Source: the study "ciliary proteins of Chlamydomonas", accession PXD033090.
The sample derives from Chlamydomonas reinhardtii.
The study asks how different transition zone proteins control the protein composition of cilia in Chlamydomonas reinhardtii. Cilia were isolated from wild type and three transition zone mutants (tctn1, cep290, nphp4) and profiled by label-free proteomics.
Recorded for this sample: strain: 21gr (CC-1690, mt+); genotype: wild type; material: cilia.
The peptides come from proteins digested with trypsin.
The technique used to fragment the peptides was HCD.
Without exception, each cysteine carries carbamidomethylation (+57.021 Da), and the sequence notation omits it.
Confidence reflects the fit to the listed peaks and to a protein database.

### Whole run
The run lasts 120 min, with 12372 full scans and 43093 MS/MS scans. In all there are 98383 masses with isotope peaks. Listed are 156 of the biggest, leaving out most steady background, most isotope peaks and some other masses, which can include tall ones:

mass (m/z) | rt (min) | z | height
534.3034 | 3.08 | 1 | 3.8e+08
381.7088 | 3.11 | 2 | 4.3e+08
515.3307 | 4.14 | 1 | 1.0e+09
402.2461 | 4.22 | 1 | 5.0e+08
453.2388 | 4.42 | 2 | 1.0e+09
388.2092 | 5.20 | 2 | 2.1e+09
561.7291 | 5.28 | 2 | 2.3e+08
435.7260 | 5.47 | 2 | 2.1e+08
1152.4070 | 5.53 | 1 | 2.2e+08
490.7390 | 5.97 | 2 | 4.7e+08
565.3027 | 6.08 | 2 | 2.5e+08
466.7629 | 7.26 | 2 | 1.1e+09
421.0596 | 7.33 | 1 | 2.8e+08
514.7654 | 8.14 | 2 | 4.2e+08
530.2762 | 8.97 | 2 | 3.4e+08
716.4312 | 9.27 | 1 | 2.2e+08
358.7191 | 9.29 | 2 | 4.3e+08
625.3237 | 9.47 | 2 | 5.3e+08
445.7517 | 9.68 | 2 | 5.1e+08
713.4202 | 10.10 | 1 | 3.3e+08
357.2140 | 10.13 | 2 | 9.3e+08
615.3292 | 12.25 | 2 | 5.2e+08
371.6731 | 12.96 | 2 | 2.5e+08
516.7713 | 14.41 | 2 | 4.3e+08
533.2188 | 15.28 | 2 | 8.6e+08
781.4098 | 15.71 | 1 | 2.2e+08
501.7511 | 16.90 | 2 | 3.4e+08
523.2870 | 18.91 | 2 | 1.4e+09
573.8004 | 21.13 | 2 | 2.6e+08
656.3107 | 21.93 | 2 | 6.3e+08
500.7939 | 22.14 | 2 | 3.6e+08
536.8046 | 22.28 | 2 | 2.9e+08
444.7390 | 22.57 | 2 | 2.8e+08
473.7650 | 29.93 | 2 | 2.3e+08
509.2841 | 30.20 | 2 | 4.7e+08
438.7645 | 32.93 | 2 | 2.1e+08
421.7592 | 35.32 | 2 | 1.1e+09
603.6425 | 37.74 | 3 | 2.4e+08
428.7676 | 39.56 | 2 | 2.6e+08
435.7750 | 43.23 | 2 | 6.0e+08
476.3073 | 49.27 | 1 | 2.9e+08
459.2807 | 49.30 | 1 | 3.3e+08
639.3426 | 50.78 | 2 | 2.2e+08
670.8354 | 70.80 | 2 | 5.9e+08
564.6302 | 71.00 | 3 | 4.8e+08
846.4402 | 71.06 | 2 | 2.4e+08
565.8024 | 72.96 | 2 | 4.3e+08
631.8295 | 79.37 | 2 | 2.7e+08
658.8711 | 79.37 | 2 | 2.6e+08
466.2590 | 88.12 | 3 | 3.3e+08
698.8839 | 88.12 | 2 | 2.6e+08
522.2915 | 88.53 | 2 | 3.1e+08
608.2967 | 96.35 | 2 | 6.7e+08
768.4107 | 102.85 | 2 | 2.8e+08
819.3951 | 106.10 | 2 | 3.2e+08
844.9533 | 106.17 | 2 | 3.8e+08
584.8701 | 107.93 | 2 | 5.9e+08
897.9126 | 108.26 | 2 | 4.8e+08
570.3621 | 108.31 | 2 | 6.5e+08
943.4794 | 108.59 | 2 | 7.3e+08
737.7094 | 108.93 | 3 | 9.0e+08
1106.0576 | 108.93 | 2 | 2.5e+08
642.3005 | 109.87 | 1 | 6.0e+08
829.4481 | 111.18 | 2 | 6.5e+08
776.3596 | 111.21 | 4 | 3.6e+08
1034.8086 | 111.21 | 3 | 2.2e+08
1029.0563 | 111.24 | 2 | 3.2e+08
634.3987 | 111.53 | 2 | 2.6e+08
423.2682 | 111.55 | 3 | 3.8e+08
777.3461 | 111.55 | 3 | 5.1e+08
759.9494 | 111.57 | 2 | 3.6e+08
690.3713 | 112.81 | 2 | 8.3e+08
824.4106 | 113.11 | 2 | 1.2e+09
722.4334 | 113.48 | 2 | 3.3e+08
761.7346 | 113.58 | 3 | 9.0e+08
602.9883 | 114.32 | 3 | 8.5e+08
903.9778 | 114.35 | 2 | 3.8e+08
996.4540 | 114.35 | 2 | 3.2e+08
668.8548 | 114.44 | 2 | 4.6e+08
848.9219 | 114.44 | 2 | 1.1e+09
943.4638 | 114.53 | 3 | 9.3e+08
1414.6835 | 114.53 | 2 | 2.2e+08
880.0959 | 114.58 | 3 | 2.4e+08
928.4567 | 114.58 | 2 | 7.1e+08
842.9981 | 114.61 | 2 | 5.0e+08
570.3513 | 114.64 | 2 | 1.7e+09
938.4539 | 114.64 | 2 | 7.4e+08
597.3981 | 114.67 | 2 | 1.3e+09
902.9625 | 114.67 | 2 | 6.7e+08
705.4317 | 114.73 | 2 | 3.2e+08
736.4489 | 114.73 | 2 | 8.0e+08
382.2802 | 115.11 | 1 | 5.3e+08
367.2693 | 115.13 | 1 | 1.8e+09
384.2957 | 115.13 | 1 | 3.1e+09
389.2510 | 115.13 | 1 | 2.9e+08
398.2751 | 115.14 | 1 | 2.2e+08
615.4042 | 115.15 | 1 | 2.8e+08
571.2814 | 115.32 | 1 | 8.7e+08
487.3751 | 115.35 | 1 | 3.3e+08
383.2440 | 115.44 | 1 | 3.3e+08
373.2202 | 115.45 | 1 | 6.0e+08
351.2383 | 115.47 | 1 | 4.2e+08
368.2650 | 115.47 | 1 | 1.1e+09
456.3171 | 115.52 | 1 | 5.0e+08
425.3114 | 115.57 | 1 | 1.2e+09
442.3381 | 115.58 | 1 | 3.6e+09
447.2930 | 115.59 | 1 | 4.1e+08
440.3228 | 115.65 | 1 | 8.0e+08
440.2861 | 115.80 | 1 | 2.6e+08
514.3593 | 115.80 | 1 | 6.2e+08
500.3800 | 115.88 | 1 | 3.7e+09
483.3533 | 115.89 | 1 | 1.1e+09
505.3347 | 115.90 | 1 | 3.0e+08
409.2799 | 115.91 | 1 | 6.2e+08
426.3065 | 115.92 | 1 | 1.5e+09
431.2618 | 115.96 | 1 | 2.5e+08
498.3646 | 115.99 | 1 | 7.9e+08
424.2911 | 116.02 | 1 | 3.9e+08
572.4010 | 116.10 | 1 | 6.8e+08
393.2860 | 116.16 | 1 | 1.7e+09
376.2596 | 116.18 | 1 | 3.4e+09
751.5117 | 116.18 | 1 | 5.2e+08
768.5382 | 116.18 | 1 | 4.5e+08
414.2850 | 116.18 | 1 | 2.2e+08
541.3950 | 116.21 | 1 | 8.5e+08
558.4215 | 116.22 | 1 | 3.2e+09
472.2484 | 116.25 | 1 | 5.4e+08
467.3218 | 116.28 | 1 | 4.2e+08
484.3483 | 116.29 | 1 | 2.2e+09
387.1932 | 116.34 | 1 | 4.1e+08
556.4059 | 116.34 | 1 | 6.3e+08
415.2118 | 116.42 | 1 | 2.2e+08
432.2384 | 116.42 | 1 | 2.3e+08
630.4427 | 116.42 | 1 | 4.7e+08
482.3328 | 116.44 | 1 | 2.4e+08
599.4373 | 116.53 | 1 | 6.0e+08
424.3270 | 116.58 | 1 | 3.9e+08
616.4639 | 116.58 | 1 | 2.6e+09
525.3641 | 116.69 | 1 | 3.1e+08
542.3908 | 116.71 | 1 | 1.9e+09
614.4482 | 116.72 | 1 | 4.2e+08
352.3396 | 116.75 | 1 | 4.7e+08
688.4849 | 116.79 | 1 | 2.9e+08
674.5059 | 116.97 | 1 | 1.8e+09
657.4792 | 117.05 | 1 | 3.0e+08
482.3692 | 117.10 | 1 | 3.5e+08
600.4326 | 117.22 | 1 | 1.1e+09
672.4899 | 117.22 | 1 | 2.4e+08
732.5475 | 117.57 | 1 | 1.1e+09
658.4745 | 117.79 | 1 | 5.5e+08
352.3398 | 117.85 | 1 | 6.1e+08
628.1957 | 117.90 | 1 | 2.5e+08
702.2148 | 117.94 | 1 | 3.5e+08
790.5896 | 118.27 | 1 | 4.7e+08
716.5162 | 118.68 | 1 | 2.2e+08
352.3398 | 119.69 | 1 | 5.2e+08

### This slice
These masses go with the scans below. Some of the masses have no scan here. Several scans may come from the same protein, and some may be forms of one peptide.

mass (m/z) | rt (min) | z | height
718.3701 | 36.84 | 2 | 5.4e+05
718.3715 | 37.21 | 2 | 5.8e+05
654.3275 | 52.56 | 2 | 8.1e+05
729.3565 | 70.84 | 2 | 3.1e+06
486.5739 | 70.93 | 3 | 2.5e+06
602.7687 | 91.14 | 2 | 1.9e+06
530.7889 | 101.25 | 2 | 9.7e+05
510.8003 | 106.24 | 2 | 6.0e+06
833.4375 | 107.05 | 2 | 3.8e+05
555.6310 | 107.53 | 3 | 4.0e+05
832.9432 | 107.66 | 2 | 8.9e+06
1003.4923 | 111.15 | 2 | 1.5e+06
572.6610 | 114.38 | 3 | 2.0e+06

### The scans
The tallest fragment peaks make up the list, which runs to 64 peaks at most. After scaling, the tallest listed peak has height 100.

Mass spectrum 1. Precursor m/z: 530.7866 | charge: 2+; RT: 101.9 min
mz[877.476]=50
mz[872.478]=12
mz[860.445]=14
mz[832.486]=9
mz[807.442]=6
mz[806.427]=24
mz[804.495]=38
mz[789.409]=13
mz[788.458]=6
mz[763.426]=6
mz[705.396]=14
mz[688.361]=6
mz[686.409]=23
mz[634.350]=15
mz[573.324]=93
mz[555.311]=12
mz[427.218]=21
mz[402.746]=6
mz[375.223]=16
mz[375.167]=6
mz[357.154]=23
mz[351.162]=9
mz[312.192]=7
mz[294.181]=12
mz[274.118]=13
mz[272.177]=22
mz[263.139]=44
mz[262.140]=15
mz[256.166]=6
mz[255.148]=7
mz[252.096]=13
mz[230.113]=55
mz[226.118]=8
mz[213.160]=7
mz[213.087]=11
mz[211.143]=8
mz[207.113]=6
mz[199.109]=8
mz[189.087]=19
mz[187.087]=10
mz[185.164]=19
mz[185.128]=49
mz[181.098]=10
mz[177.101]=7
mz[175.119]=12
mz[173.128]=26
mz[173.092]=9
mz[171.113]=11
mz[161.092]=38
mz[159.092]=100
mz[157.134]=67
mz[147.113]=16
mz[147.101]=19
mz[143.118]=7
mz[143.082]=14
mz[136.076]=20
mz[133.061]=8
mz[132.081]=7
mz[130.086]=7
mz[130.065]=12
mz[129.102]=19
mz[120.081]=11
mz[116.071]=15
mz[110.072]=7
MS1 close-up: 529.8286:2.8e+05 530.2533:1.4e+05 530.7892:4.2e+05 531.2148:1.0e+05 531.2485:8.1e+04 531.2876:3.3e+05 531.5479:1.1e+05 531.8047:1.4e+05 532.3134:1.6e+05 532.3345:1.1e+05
Peaks accounted for: 129.10 y1-H2O | 130.09 y1-NH3 | 147.11 y1 | 159.09 immonium W | 161.09 a2 | 189.09 b2 | 262.14 y2 | 294.18 int(LPT-H2O) | 312.19 int(LPT) | 357.15 b3-H2O | 375.17 b3 | 375.22 y3 | 427.22 int(PTLD) | 555.31 y5-H2O | 573.32 y5 | 686.41 y6
First choice: TSWLPTLDK
Est. probability: 99%

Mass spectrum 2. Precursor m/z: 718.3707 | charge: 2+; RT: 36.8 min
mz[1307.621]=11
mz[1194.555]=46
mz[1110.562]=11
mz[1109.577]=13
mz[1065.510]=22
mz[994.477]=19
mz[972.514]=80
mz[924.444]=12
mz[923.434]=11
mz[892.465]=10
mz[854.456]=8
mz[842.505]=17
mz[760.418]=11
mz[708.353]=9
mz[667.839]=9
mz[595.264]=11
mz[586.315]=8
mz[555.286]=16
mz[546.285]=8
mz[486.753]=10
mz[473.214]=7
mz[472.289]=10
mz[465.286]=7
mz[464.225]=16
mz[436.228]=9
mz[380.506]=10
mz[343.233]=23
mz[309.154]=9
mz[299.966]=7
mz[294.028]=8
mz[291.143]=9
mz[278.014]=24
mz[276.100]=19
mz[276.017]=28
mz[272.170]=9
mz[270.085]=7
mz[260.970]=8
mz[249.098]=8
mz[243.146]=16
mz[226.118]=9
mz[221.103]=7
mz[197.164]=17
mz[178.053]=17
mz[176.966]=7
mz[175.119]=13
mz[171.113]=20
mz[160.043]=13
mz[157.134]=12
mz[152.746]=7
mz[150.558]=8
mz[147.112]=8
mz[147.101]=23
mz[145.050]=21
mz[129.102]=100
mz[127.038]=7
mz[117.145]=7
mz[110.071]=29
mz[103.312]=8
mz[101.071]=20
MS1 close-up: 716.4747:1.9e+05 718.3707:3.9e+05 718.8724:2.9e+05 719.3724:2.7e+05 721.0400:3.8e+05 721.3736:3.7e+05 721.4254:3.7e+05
Peaks accounted for: 101.07 immonium Q | 276.10 y2 | 343.23 a3 | 595.26 y4 | 708.35 y5 | 923.43 y7 | 924.44 y7 M+1 | 994.48 y8 | 1065.51 y9 | 1194.56 y10 | 1307.62 y11
First choice: KIEAASQLYRPC
Est. probability: 99%

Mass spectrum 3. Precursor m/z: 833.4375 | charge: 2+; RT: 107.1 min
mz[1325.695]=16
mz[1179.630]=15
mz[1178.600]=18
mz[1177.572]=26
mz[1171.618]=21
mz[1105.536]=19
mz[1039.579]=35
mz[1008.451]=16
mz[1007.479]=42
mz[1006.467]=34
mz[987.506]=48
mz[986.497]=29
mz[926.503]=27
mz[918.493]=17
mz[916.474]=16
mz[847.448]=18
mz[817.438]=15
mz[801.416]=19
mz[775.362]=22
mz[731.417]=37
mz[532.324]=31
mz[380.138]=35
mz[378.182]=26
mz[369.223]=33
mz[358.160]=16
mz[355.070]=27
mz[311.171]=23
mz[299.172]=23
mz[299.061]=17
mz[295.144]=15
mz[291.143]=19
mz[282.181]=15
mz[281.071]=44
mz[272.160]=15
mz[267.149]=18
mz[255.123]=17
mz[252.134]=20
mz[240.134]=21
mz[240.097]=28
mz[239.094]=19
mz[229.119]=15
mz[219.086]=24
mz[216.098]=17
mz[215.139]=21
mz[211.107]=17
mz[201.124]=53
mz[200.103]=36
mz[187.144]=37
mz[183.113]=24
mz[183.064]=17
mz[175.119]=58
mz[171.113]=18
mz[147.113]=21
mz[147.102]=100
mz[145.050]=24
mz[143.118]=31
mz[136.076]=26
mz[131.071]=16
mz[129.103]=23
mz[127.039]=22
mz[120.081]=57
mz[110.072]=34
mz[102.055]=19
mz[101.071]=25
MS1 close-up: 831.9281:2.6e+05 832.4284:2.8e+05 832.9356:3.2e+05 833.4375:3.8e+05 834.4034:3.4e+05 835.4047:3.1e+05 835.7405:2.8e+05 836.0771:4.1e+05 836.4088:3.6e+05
Peaks accounted for: nothing assigned
First choice: not identified

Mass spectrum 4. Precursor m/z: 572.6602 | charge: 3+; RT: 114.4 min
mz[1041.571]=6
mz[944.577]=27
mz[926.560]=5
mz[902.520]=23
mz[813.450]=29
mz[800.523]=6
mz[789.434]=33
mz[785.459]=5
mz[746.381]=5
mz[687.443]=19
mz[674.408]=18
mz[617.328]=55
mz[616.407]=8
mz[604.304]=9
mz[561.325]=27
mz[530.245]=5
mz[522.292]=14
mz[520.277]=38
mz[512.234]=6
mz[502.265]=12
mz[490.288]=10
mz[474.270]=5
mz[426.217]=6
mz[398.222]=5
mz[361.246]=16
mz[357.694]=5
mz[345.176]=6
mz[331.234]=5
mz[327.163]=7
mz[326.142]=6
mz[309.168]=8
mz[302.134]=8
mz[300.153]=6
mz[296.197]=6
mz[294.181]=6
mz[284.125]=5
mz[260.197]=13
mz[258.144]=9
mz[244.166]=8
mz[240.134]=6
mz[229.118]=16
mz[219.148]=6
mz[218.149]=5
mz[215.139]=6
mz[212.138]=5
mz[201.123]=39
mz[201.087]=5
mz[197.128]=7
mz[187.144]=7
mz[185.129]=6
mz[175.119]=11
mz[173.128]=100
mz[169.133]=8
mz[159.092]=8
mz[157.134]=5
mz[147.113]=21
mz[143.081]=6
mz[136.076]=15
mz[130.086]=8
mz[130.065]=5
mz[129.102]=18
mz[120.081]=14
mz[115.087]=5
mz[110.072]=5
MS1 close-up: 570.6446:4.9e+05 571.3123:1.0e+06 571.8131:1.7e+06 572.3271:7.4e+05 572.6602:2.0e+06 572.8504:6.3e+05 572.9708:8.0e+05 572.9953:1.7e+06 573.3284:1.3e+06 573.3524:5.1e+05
Peaks accounted for: 129.10 y1-H2O | 130.09 y1-NH3 | 136.08 immonium Y | 147.11 y1 | 157.13 int(LA-CO) | 169.13 int(PV-CO) | 185.13 int(LA) | 187.14 int(TL-CO) | 197.13 int(PV) | 201.09 int(AE) | 201.12 int(VE-CO) | 215.14 int(TL) | 229.12 int(VE) | 260.20 y2 | 284.13 int(AET-H2O) | 294.18 int(PPV) | 300.15 int(DLA) | 302.13 int(AET) | 309.17 b5 2+ | 357.69 b6 2+ | 361.25 y3 | 398.22 b7-H2O 2+ | 490.29 y4 | 502.27 b4-H2O | 520.28 b4 | 522.29 int(PPVLD) | 561.33 y5 | 617.33 b5 | 674.41 y6 | 785.46 a7 | 789.43 y7 | 813.45 b7 | 902.52 y8 | 1041.57 b9
First choice: KYVEPPVLDLAETLK via the M+1 peak
Est. probability: 99%

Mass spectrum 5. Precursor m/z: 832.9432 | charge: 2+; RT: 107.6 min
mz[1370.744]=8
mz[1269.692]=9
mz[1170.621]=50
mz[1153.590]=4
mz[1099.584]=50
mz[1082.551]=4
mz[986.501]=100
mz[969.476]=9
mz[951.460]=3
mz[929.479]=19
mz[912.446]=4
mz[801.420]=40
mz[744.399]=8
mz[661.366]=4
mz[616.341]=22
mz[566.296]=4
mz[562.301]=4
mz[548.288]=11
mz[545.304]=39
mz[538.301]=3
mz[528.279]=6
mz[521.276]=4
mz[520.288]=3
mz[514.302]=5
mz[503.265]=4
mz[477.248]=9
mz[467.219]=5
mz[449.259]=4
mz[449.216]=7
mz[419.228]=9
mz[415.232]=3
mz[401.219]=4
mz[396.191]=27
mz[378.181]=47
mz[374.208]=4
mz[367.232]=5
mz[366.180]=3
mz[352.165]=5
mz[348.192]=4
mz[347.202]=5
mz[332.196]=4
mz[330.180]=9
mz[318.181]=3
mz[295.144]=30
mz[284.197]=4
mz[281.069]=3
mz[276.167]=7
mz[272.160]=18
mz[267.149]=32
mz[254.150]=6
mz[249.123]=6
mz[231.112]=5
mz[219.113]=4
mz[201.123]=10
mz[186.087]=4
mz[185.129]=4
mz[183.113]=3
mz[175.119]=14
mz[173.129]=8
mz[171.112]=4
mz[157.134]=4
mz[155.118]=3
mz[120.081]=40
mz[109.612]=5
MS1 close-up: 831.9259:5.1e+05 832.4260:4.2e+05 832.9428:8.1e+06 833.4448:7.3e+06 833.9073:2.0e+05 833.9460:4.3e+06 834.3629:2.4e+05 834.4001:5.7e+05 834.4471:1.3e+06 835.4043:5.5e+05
Peaks accounted for: 120.08 immonium F | 157.13 int(AL-CO) | 171.11 int(VA) | 173.13 int(TV-CO) | 175.12 y1 | 183.11 int(TV-H2O) | 185.13 int(AL) | 186.09 int(GQ) | 201.12 int(TV) | 231.11 int(FT-H2O) | 249.12 int(FT) | 254.15 int(TVA-H2O) | 267.15 a2 | 272.16 int(TVA) | 276.17 y2 | 284.20 int(VAL) | 295.14 b2 | 330.18 y3-NH3 | 347.20 y3 | 348.19 int(FTV) | 378.18 b3-H2O | 396.19 b3 | 419.23 int(FTVA) | 477.25 b4-H2O | 528.28 y5-NH3 | 538.30 a5 | 545.30 y5 | 548.29 b5-H2O | 566.30 b5 | 616.34 y6 | 661.37 b6-H2O | 744.40 y7 | 801.42 y8 | 912.45 y9-NH3 | 929.48 y9 | 969.48 y10-NH3 | 986.50 y10 | 1082.55 y11-NH3 | 1099.58 y11 | 1153.59 y12-NH3 | 1170.62 y12 | 1269.69 y13 | 1370.74 y14
First choice: FFTVALGQGQAPTATR
Est. probability: 99%

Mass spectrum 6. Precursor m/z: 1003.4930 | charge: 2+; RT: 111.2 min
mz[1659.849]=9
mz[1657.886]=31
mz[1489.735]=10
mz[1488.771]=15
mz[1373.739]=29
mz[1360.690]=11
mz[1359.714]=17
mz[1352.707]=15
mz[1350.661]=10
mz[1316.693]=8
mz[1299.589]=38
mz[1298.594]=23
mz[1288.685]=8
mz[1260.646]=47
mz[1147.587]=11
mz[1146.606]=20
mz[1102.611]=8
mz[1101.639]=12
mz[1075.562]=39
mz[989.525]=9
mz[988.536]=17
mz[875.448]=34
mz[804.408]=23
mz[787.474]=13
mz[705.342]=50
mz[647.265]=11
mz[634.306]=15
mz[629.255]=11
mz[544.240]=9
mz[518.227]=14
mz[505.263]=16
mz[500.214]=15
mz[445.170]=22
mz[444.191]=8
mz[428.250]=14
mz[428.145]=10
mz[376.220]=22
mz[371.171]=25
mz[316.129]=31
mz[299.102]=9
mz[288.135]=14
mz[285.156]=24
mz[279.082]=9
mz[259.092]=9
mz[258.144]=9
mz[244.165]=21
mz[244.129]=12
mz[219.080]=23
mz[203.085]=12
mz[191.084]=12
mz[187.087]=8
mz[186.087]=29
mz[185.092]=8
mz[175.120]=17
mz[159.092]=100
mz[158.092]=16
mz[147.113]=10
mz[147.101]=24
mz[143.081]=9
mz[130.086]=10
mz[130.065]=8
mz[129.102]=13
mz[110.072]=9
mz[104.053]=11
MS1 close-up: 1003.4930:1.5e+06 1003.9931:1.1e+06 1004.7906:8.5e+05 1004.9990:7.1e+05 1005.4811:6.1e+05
Peaks accounted for: 129.10 y1-H2O | 130.09 y1-NH3 | 147.11 y1 | 158.09 int(NA-CO) | 159.09 immonium W | 185.09 b2-H2O | 186.09 int(NA) | 258.14 y2-NH3 | 259.09 int(EE) | 285.16 int(VNA) | 288.14 int(TW) | 316.13 int(WE) | 371.17 b3-H2O | 376.22 y3 | 445.17 int(WEE) | 500.21 b4-H2O | 505.26 y4 | 518.23 b4 | 544.24 int(WEEV) | 629.26 b5-H2O | 634.31 y5 | 647.27 b5 | 705.34 y6 | 804.41 y7 | 875.45 y8 | 988.54 y9 | 1075.56 y10 | 1146.61 y11 | 1260.65 y12 | 1359.71 y13 | 1488.77 y14
First choice: TTWEEVNASLAVAEETQK
Est. probability: 99%

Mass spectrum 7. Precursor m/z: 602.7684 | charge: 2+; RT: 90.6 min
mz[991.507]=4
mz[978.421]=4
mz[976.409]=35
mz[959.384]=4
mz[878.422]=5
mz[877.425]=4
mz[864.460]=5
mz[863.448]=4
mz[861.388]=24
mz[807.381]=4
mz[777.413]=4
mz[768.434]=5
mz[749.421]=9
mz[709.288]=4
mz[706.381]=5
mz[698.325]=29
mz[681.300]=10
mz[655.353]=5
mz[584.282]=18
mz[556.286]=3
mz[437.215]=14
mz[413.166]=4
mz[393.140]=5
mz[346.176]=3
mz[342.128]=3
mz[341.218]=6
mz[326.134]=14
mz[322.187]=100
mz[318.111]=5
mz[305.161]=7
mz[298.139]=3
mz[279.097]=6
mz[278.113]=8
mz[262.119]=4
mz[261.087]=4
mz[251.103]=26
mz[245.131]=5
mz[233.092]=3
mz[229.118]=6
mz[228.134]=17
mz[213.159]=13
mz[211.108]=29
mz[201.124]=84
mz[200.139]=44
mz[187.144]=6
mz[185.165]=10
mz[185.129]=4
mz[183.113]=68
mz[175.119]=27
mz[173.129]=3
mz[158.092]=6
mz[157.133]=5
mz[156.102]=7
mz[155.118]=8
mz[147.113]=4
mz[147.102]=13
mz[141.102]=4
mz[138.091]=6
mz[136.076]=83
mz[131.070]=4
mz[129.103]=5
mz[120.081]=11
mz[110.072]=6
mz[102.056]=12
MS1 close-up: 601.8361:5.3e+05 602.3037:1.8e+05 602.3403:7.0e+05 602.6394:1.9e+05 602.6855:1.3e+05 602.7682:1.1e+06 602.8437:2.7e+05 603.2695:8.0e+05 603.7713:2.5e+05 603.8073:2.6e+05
Peaks accounted for: 102.06 a1 | 120.08 immonium F | 136.08 immonium Y | 158.09 y1-NH3 | 175.12 y1 | 201.12 a2 | 211.11 b2-H2O | 229.12 b2 | 251.10 int(DY-CO) | 262.12 int(NF) | 278.11 int(YN) | 279.10 int(DY) | 305.16 y2-NH3 | 322.19 y2 | 326.13 b3-H2O | 393.14 int(DYN) | 437.22 y3 | 584.28 y4 | 681.30 y5-NH3 | 698.33 y5 | 861.39 y6 | 959.38 y7-NH3 | 976.41 y7
First choice: EVDYNFDFR
Est. probability: 99%

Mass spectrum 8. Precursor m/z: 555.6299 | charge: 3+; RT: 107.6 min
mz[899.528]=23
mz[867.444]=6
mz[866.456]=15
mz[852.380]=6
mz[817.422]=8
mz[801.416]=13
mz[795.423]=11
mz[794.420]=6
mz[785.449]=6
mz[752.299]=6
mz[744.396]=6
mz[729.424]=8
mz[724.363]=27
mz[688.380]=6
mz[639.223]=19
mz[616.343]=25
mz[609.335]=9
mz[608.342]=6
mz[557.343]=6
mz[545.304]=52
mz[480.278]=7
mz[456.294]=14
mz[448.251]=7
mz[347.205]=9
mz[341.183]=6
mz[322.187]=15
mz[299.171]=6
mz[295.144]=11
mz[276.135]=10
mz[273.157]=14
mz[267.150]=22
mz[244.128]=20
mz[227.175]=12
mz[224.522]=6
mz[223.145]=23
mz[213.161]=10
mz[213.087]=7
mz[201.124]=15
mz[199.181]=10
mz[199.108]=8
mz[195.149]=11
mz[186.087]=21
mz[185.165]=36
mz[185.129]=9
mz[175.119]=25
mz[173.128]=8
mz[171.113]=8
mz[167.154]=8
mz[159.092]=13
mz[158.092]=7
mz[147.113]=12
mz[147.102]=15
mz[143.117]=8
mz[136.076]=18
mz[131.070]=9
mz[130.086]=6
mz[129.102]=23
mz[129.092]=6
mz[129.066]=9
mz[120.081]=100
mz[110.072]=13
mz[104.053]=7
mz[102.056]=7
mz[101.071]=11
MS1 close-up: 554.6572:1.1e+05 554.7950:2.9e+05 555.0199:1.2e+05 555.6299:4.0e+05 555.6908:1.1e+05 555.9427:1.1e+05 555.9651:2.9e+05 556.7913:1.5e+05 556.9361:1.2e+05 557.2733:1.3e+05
Same neutral mass as scan 5, at another charge and at about the same time. Shared peaks include that scan's b2, y1, y3, y5, y6, y7 and y8.
Peaks accounted for: 101.07 immonium Q | 120.08 immonium F | 158.09 y1-NH3 | 175.12 y1 | 267.15 a2 | 273.16 y5 2+ | 295.14 b2 | 299.17 int(LGQ) | 341.18 int(APTA) | 347.21 y3 | 448.25 y4 | 545.30 y5 | 616.34 y6 | 744.40 y7 | 801.42 y8
First choice: FFTVALGQGQAPTATR
Est. probability: 99%

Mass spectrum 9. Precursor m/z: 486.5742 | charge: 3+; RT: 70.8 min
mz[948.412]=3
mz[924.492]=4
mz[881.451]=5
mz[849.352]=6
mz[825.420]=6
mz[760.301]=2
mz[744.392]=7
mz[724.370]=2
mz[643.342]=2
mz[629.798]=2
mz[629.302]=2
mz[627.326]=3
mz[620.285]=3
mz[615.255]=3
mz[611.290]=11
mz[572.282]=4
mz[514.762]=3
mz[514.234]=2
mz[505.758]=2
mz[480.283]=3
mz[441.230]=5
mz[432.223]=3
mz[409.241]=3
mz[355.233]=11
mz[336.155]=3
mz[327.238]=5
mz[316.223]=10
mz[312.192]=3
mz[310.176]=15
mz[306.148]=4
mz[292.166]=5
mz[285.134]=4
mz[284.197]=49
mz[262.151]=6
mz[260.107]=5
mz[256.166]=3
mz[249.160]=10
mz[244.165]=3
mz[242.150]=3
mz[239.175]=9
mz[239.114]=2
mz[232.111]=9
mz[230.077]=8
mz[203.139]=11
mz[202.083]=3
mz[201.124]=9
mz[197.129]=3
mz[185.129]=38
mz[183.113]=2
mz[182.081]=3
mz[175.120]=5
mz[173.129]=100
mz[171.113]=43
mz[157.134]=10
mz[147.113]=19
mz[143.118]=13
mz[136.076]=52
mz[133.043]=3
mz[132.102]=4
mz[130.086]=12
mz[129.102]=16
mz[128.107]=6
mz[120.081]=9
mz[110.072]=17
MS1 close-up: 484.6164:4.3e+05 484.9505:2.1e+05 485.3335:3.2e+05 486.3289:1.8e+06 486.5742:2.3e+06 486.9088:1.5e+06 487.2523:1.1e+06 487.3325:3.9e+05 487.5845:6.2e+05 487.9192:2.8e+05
Peaks accounted for: 110.07 immonium H | 120.08 immonium F | 129.10 y1-H2O | 130.09 y1-NH3 | 136.08 immonium Y | 143.12 int(AV-CO) | 147.11 y1 | 171.11 int(AV) | 173.13 a2 | 183.11 b2-H2O | 201.12 b2 | 202.08 int(ND-CO) | 230.08 int(ND) | 239.11 int(HT) | 285.13 int(FH) | 292.17 y2-H2O | 310.18 y2 | 336.16 int(TYA) | 409.24 y3 | 432.22 y7-H2O 2+ | 441.23 y7 2+ | 480.28 y4 | 505.76 y8-H2O 2+ | 514.76 y8 2+ | 572.28 y9 2+ | 620.29 y10-H2O 2+ | 629.30 y10 2+ | 629.80 y10 2+ M+1 | 643.34 y5 | 744.39 y6 | 881.45 y7
First choice: SLNDFHTYAVYK
Est. probability: 99%
Apparently also in the isolation window: LYCVVTLPHDSR/3 at m/z 487.25, with 175.12 y1 | 262.15 y2 | 514.23 y4 | 611.29 y5 | 724.37 y6 | 825.42 y7 | 924.49 y8

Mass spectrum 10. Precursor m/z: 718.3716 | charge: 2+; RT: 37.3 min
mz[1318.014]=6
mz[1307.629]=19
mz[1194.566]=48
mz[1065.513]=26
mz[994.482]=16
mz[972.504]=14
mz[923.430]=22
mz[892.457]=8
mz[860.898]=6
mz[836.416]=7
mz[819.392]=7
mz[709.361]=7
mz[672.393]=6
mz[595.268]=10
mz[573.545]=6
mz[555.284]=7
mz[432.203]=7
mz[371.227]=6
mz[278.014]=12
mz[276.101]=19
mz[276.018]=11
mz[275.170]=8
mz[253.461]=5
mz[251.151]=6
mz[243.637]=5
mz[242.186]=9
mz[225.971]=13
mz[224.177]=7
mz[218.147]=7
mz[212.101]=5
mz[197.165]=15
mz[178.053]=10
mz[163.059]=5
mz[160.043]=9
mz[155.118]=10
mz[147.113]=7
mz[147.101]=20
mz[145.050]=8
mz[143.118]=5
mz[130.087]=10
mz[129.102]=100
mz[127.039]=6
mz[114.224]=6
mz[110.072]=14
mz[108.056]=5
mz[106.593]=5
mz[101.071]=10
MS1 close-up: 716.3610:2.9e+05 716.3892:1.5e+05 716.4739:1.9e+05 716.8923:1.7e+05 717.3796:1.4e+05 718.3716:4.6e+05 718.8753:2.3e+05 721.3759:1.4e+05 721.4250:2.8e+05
Same precursor as scan 2. Recurring here: scan 2's y2, y4, y7, y8, y9, y10 and y11.
Peaks accounted for: 101.07 immonium Q | 224.18 b2-H2O | 242.19 b2 | 276.10 y2 | 371.23 b3 | 432.20 y3 | 595.27 y4 | 709.36 precursor-H2O 2+ | 819.39 y6-NH3 | 836.42 y6 | 923.43 y7 | 994.48 y8 | 1065.51 y9 | 1194.57 y10 | 1307.63 y11
First choice: KIEAASQLYRPC
Est. probability: 99%

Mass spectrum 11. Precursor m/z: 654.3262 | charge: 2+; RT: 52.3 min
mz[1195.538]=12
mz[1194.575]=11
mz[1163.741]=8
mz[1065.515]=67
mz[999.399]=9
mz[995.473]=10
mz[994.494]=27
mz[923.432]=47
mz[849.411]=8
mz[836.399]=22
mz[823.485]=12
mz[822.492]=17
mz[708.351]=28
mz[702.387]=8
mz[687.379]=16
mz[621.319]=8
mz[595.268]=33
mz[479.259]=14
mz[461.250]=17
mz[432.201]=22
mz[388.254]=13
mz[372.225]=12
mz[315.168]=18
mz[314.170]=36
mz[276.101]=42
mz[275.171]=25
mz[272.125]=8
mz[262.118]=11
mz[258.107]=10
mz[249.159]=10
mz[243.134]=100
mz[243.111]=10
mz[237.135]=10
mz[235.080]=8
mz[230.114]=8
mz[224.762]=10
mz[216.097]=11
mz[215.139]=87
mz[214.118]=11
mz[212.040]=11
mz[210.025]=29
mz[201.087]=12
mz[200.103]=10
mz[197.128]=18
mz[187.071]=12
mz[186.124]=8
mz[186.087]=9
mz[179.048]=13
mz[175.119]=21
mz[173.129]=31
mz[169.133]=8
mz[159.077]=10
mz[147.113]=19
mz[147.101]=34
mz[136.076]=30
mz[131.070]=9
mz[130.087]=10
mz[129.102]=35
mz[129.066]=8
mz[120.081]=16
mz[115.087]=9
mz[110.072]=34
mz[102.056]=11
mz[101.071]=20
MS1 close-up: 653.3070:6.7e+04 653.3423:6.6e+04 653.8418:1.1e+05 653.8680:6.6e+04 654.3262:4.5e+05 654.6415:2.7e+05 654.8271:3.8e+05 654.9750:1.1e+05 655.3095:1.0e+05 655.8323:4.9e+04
Against scan 2, the neutral mass is about 128.09 Da lighter. Recurring here: scan 2's y2, y4, y5, y7 and y9.
Peaks accounted for: 101.07 immonium Q | 102.06 immonium E | 136.08 immonium Y | 159.08 int(AS) | 179.05 y1 | 201.09 int(EA) | 215.14 a2 | 216.10 int(SQ) | 230.11 int(AAS) | 243.13 b2 | 272.13 int(EAA) | 276.10 y2 | 314.17 b3 | 432.20 y3 | 595.27 y4 | 708.35 y5 | 836.40 y6 | 923.43 y7 | 1065.52 y9
First choice: IEAASQLYRPC
Est. probability: 99%

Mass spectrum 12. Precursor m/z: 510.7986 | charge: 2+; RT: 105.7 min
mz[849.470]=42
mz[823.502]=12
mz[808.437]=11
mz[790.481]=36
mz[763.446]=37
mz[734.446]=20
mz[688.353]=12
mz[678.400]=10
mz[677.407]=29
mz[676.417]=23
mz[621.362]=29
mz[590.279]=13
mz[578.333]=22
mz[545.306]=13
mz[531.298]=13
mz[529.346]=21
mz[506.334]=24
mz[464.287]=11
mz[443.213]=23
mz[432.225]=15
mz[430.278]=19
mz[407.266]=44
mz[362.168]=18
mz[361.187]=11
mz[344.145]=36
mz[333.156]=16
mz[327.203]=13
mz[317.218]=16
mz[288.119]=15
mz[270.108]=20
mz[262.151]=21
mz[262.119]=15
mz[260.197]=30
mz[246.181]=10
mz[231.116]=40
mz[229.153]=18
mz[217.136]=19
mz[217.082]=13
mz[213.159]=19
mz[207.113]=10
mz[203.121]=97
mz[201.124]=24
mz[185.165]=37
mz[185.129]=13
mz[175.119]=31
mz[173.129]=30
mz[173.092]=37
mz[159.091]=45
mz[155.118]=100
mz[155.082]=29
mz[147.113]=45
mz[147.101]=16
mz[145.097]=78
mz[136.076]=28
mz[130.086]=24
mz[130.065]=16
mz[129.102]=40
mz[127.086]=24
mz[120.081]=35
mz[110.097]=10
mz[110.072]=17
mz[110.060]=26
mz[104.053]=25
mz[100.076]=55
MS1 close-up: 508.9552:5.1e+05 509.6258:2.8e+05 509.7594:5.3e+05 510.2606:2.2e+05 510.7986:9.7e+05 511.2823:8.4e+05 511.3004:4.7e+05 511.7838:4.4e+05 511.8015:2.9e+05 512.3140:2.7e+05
Peaks accounted for: 104.05 immonium M | 120.08 immonium F | 129.10 y1-H2O | 130.09 y1-NH3 | 147.11 y1 | 203.12 a2 | 229.15 y2-NH3 | 231.12 b2 | 246.18 y2 | 317.22 y3 | 327.20 int(IVN) | 333.16 int(NFA) | 361.19 int(VNF) | 432.23 int(VNFA) | 464.29 y4 | 578.33 y5 | 790.48 y7
First choice: VMIVNFAVK
Est. probability: 99%
Apparently also in the isolation window: ATDLDVFLK/2 at m/z 511.28, with 173.09 b2 | 260.20 y2 | 288.12 b3 | 407.27 y3 | 506.33 y4 | 621.36 y5 | 734.45 y6 | 849.47 y7

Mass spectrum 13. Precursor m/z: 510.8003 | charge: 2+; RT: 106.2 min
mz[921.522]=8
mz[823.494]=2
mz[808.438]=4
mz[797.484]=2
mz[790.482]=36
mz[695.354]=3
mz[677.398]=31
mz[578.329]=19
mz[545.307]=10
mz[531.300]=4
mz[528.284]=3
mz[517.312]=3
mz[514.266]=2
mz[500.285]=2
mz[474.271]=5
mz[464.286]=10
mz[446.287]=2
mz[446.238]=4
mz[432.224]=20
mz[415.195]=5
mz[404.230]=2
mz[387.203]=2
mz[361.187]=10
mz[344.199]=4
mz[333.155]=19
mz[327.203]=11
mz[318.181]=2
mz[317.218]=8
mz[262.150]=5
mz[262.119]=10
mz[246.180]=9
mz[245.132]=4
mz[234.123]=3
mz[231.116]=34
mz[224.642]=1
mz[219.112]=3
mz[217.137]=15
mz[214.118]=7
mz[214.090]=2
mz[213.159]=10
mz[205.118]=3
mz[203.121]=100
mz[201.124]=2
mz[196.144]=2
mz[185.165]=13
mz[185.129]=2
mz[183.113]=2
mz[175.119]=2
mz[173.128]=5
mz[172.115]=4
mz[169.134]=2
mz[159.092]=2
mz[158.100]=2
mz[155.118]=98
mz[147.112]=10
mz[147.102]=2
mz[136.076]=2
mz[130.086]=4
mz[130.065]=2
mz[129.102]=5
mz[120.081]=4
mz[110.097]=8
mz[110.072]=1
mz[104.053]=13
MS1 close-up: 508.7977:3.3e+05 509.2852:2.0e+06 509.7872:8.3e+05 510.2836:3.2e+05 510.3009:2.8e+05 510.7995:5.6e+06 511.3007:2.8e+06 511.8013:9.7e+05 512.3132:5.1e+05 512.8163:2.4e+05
Same precursor as scan 12. The peaks in common include that scan's b2, y1, y2, y3, y4, y5 and y7.
Peaks accounted for: 104.05 immonium M | 120.08 immonium F | 129.10 y1-H2O | 130.09 y1-NH3 | 147.11 y1 | 185.17 int(IV-CO) | 203.12 a2 | 213.16 int(IV) | 214.12 int(VN) | 217.14 int(MI-CO) | 219.11 int(FA) | 231.12 b2 | 234.12 int(NF-CO) | 245.13 int(MI) | 246.18 y2 | 262.12 int(NF) | 317.22 y3 | 318.18 int(FAV) | 327.20 int(IVN) | 333.16 int(NFA) | 344.20 b3 | 361.19 int(VNF) | 432.22 int(VNFA) | 464.29 y4 | 474.27 int(IVNF) | 578.33 y5 | 677.40 y6 | 790.48 y7 | 921.52 y8
First choice: VMIVNFAVK
Est. probability: 99%

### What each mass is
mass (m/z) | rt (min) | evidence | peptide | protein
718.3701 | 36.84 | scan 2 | KIEAASQLYRPC | DHC10
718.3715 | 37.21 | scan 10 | KIEAASQLYRPC | DHC10
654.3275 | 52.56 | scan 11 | IEAASQLYRPC | DHC10
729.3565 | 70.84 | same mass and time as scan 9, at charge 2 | SLNDFHTYAVYK | DHC10
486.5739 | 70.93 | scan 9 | SLNDFHTYAVYK | DHC10
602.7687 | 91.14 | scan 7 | EVDYNFDFR | DHC10
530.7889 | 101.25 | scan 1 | TSWLPTLDK | DHC10
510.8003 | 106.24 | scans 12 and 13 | VMIVNFAVK | DHC10
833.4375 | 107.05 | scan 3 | not assigned | -
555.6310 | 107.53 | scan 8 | FFTVALGQGQAPTATR | DHC10
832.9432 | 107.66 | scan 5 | FFTVALGQGQAPTATR | DHC10
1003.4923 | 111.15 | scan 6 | TTWEEVNASLAVAEETQK | DHC10
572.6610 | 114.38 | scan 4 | KYVEPPVLDLAETLK via the M+1 peak | DHC10

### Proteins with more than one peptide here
- Scans 1, 2, 4, 5, 6, 7, 8, 9, 10, 11, 12 and 13: 9 peptides of Dynein-1-beta heavy chain, flagellar inner arm I1 complex (DHC10, Q9MBF8). These scans cover residues 3560-3568, 3588-3596, 3667-3696, 3747-3758, 3901-3915, 3950-3965 and 3986-3994 of its 4513 residues.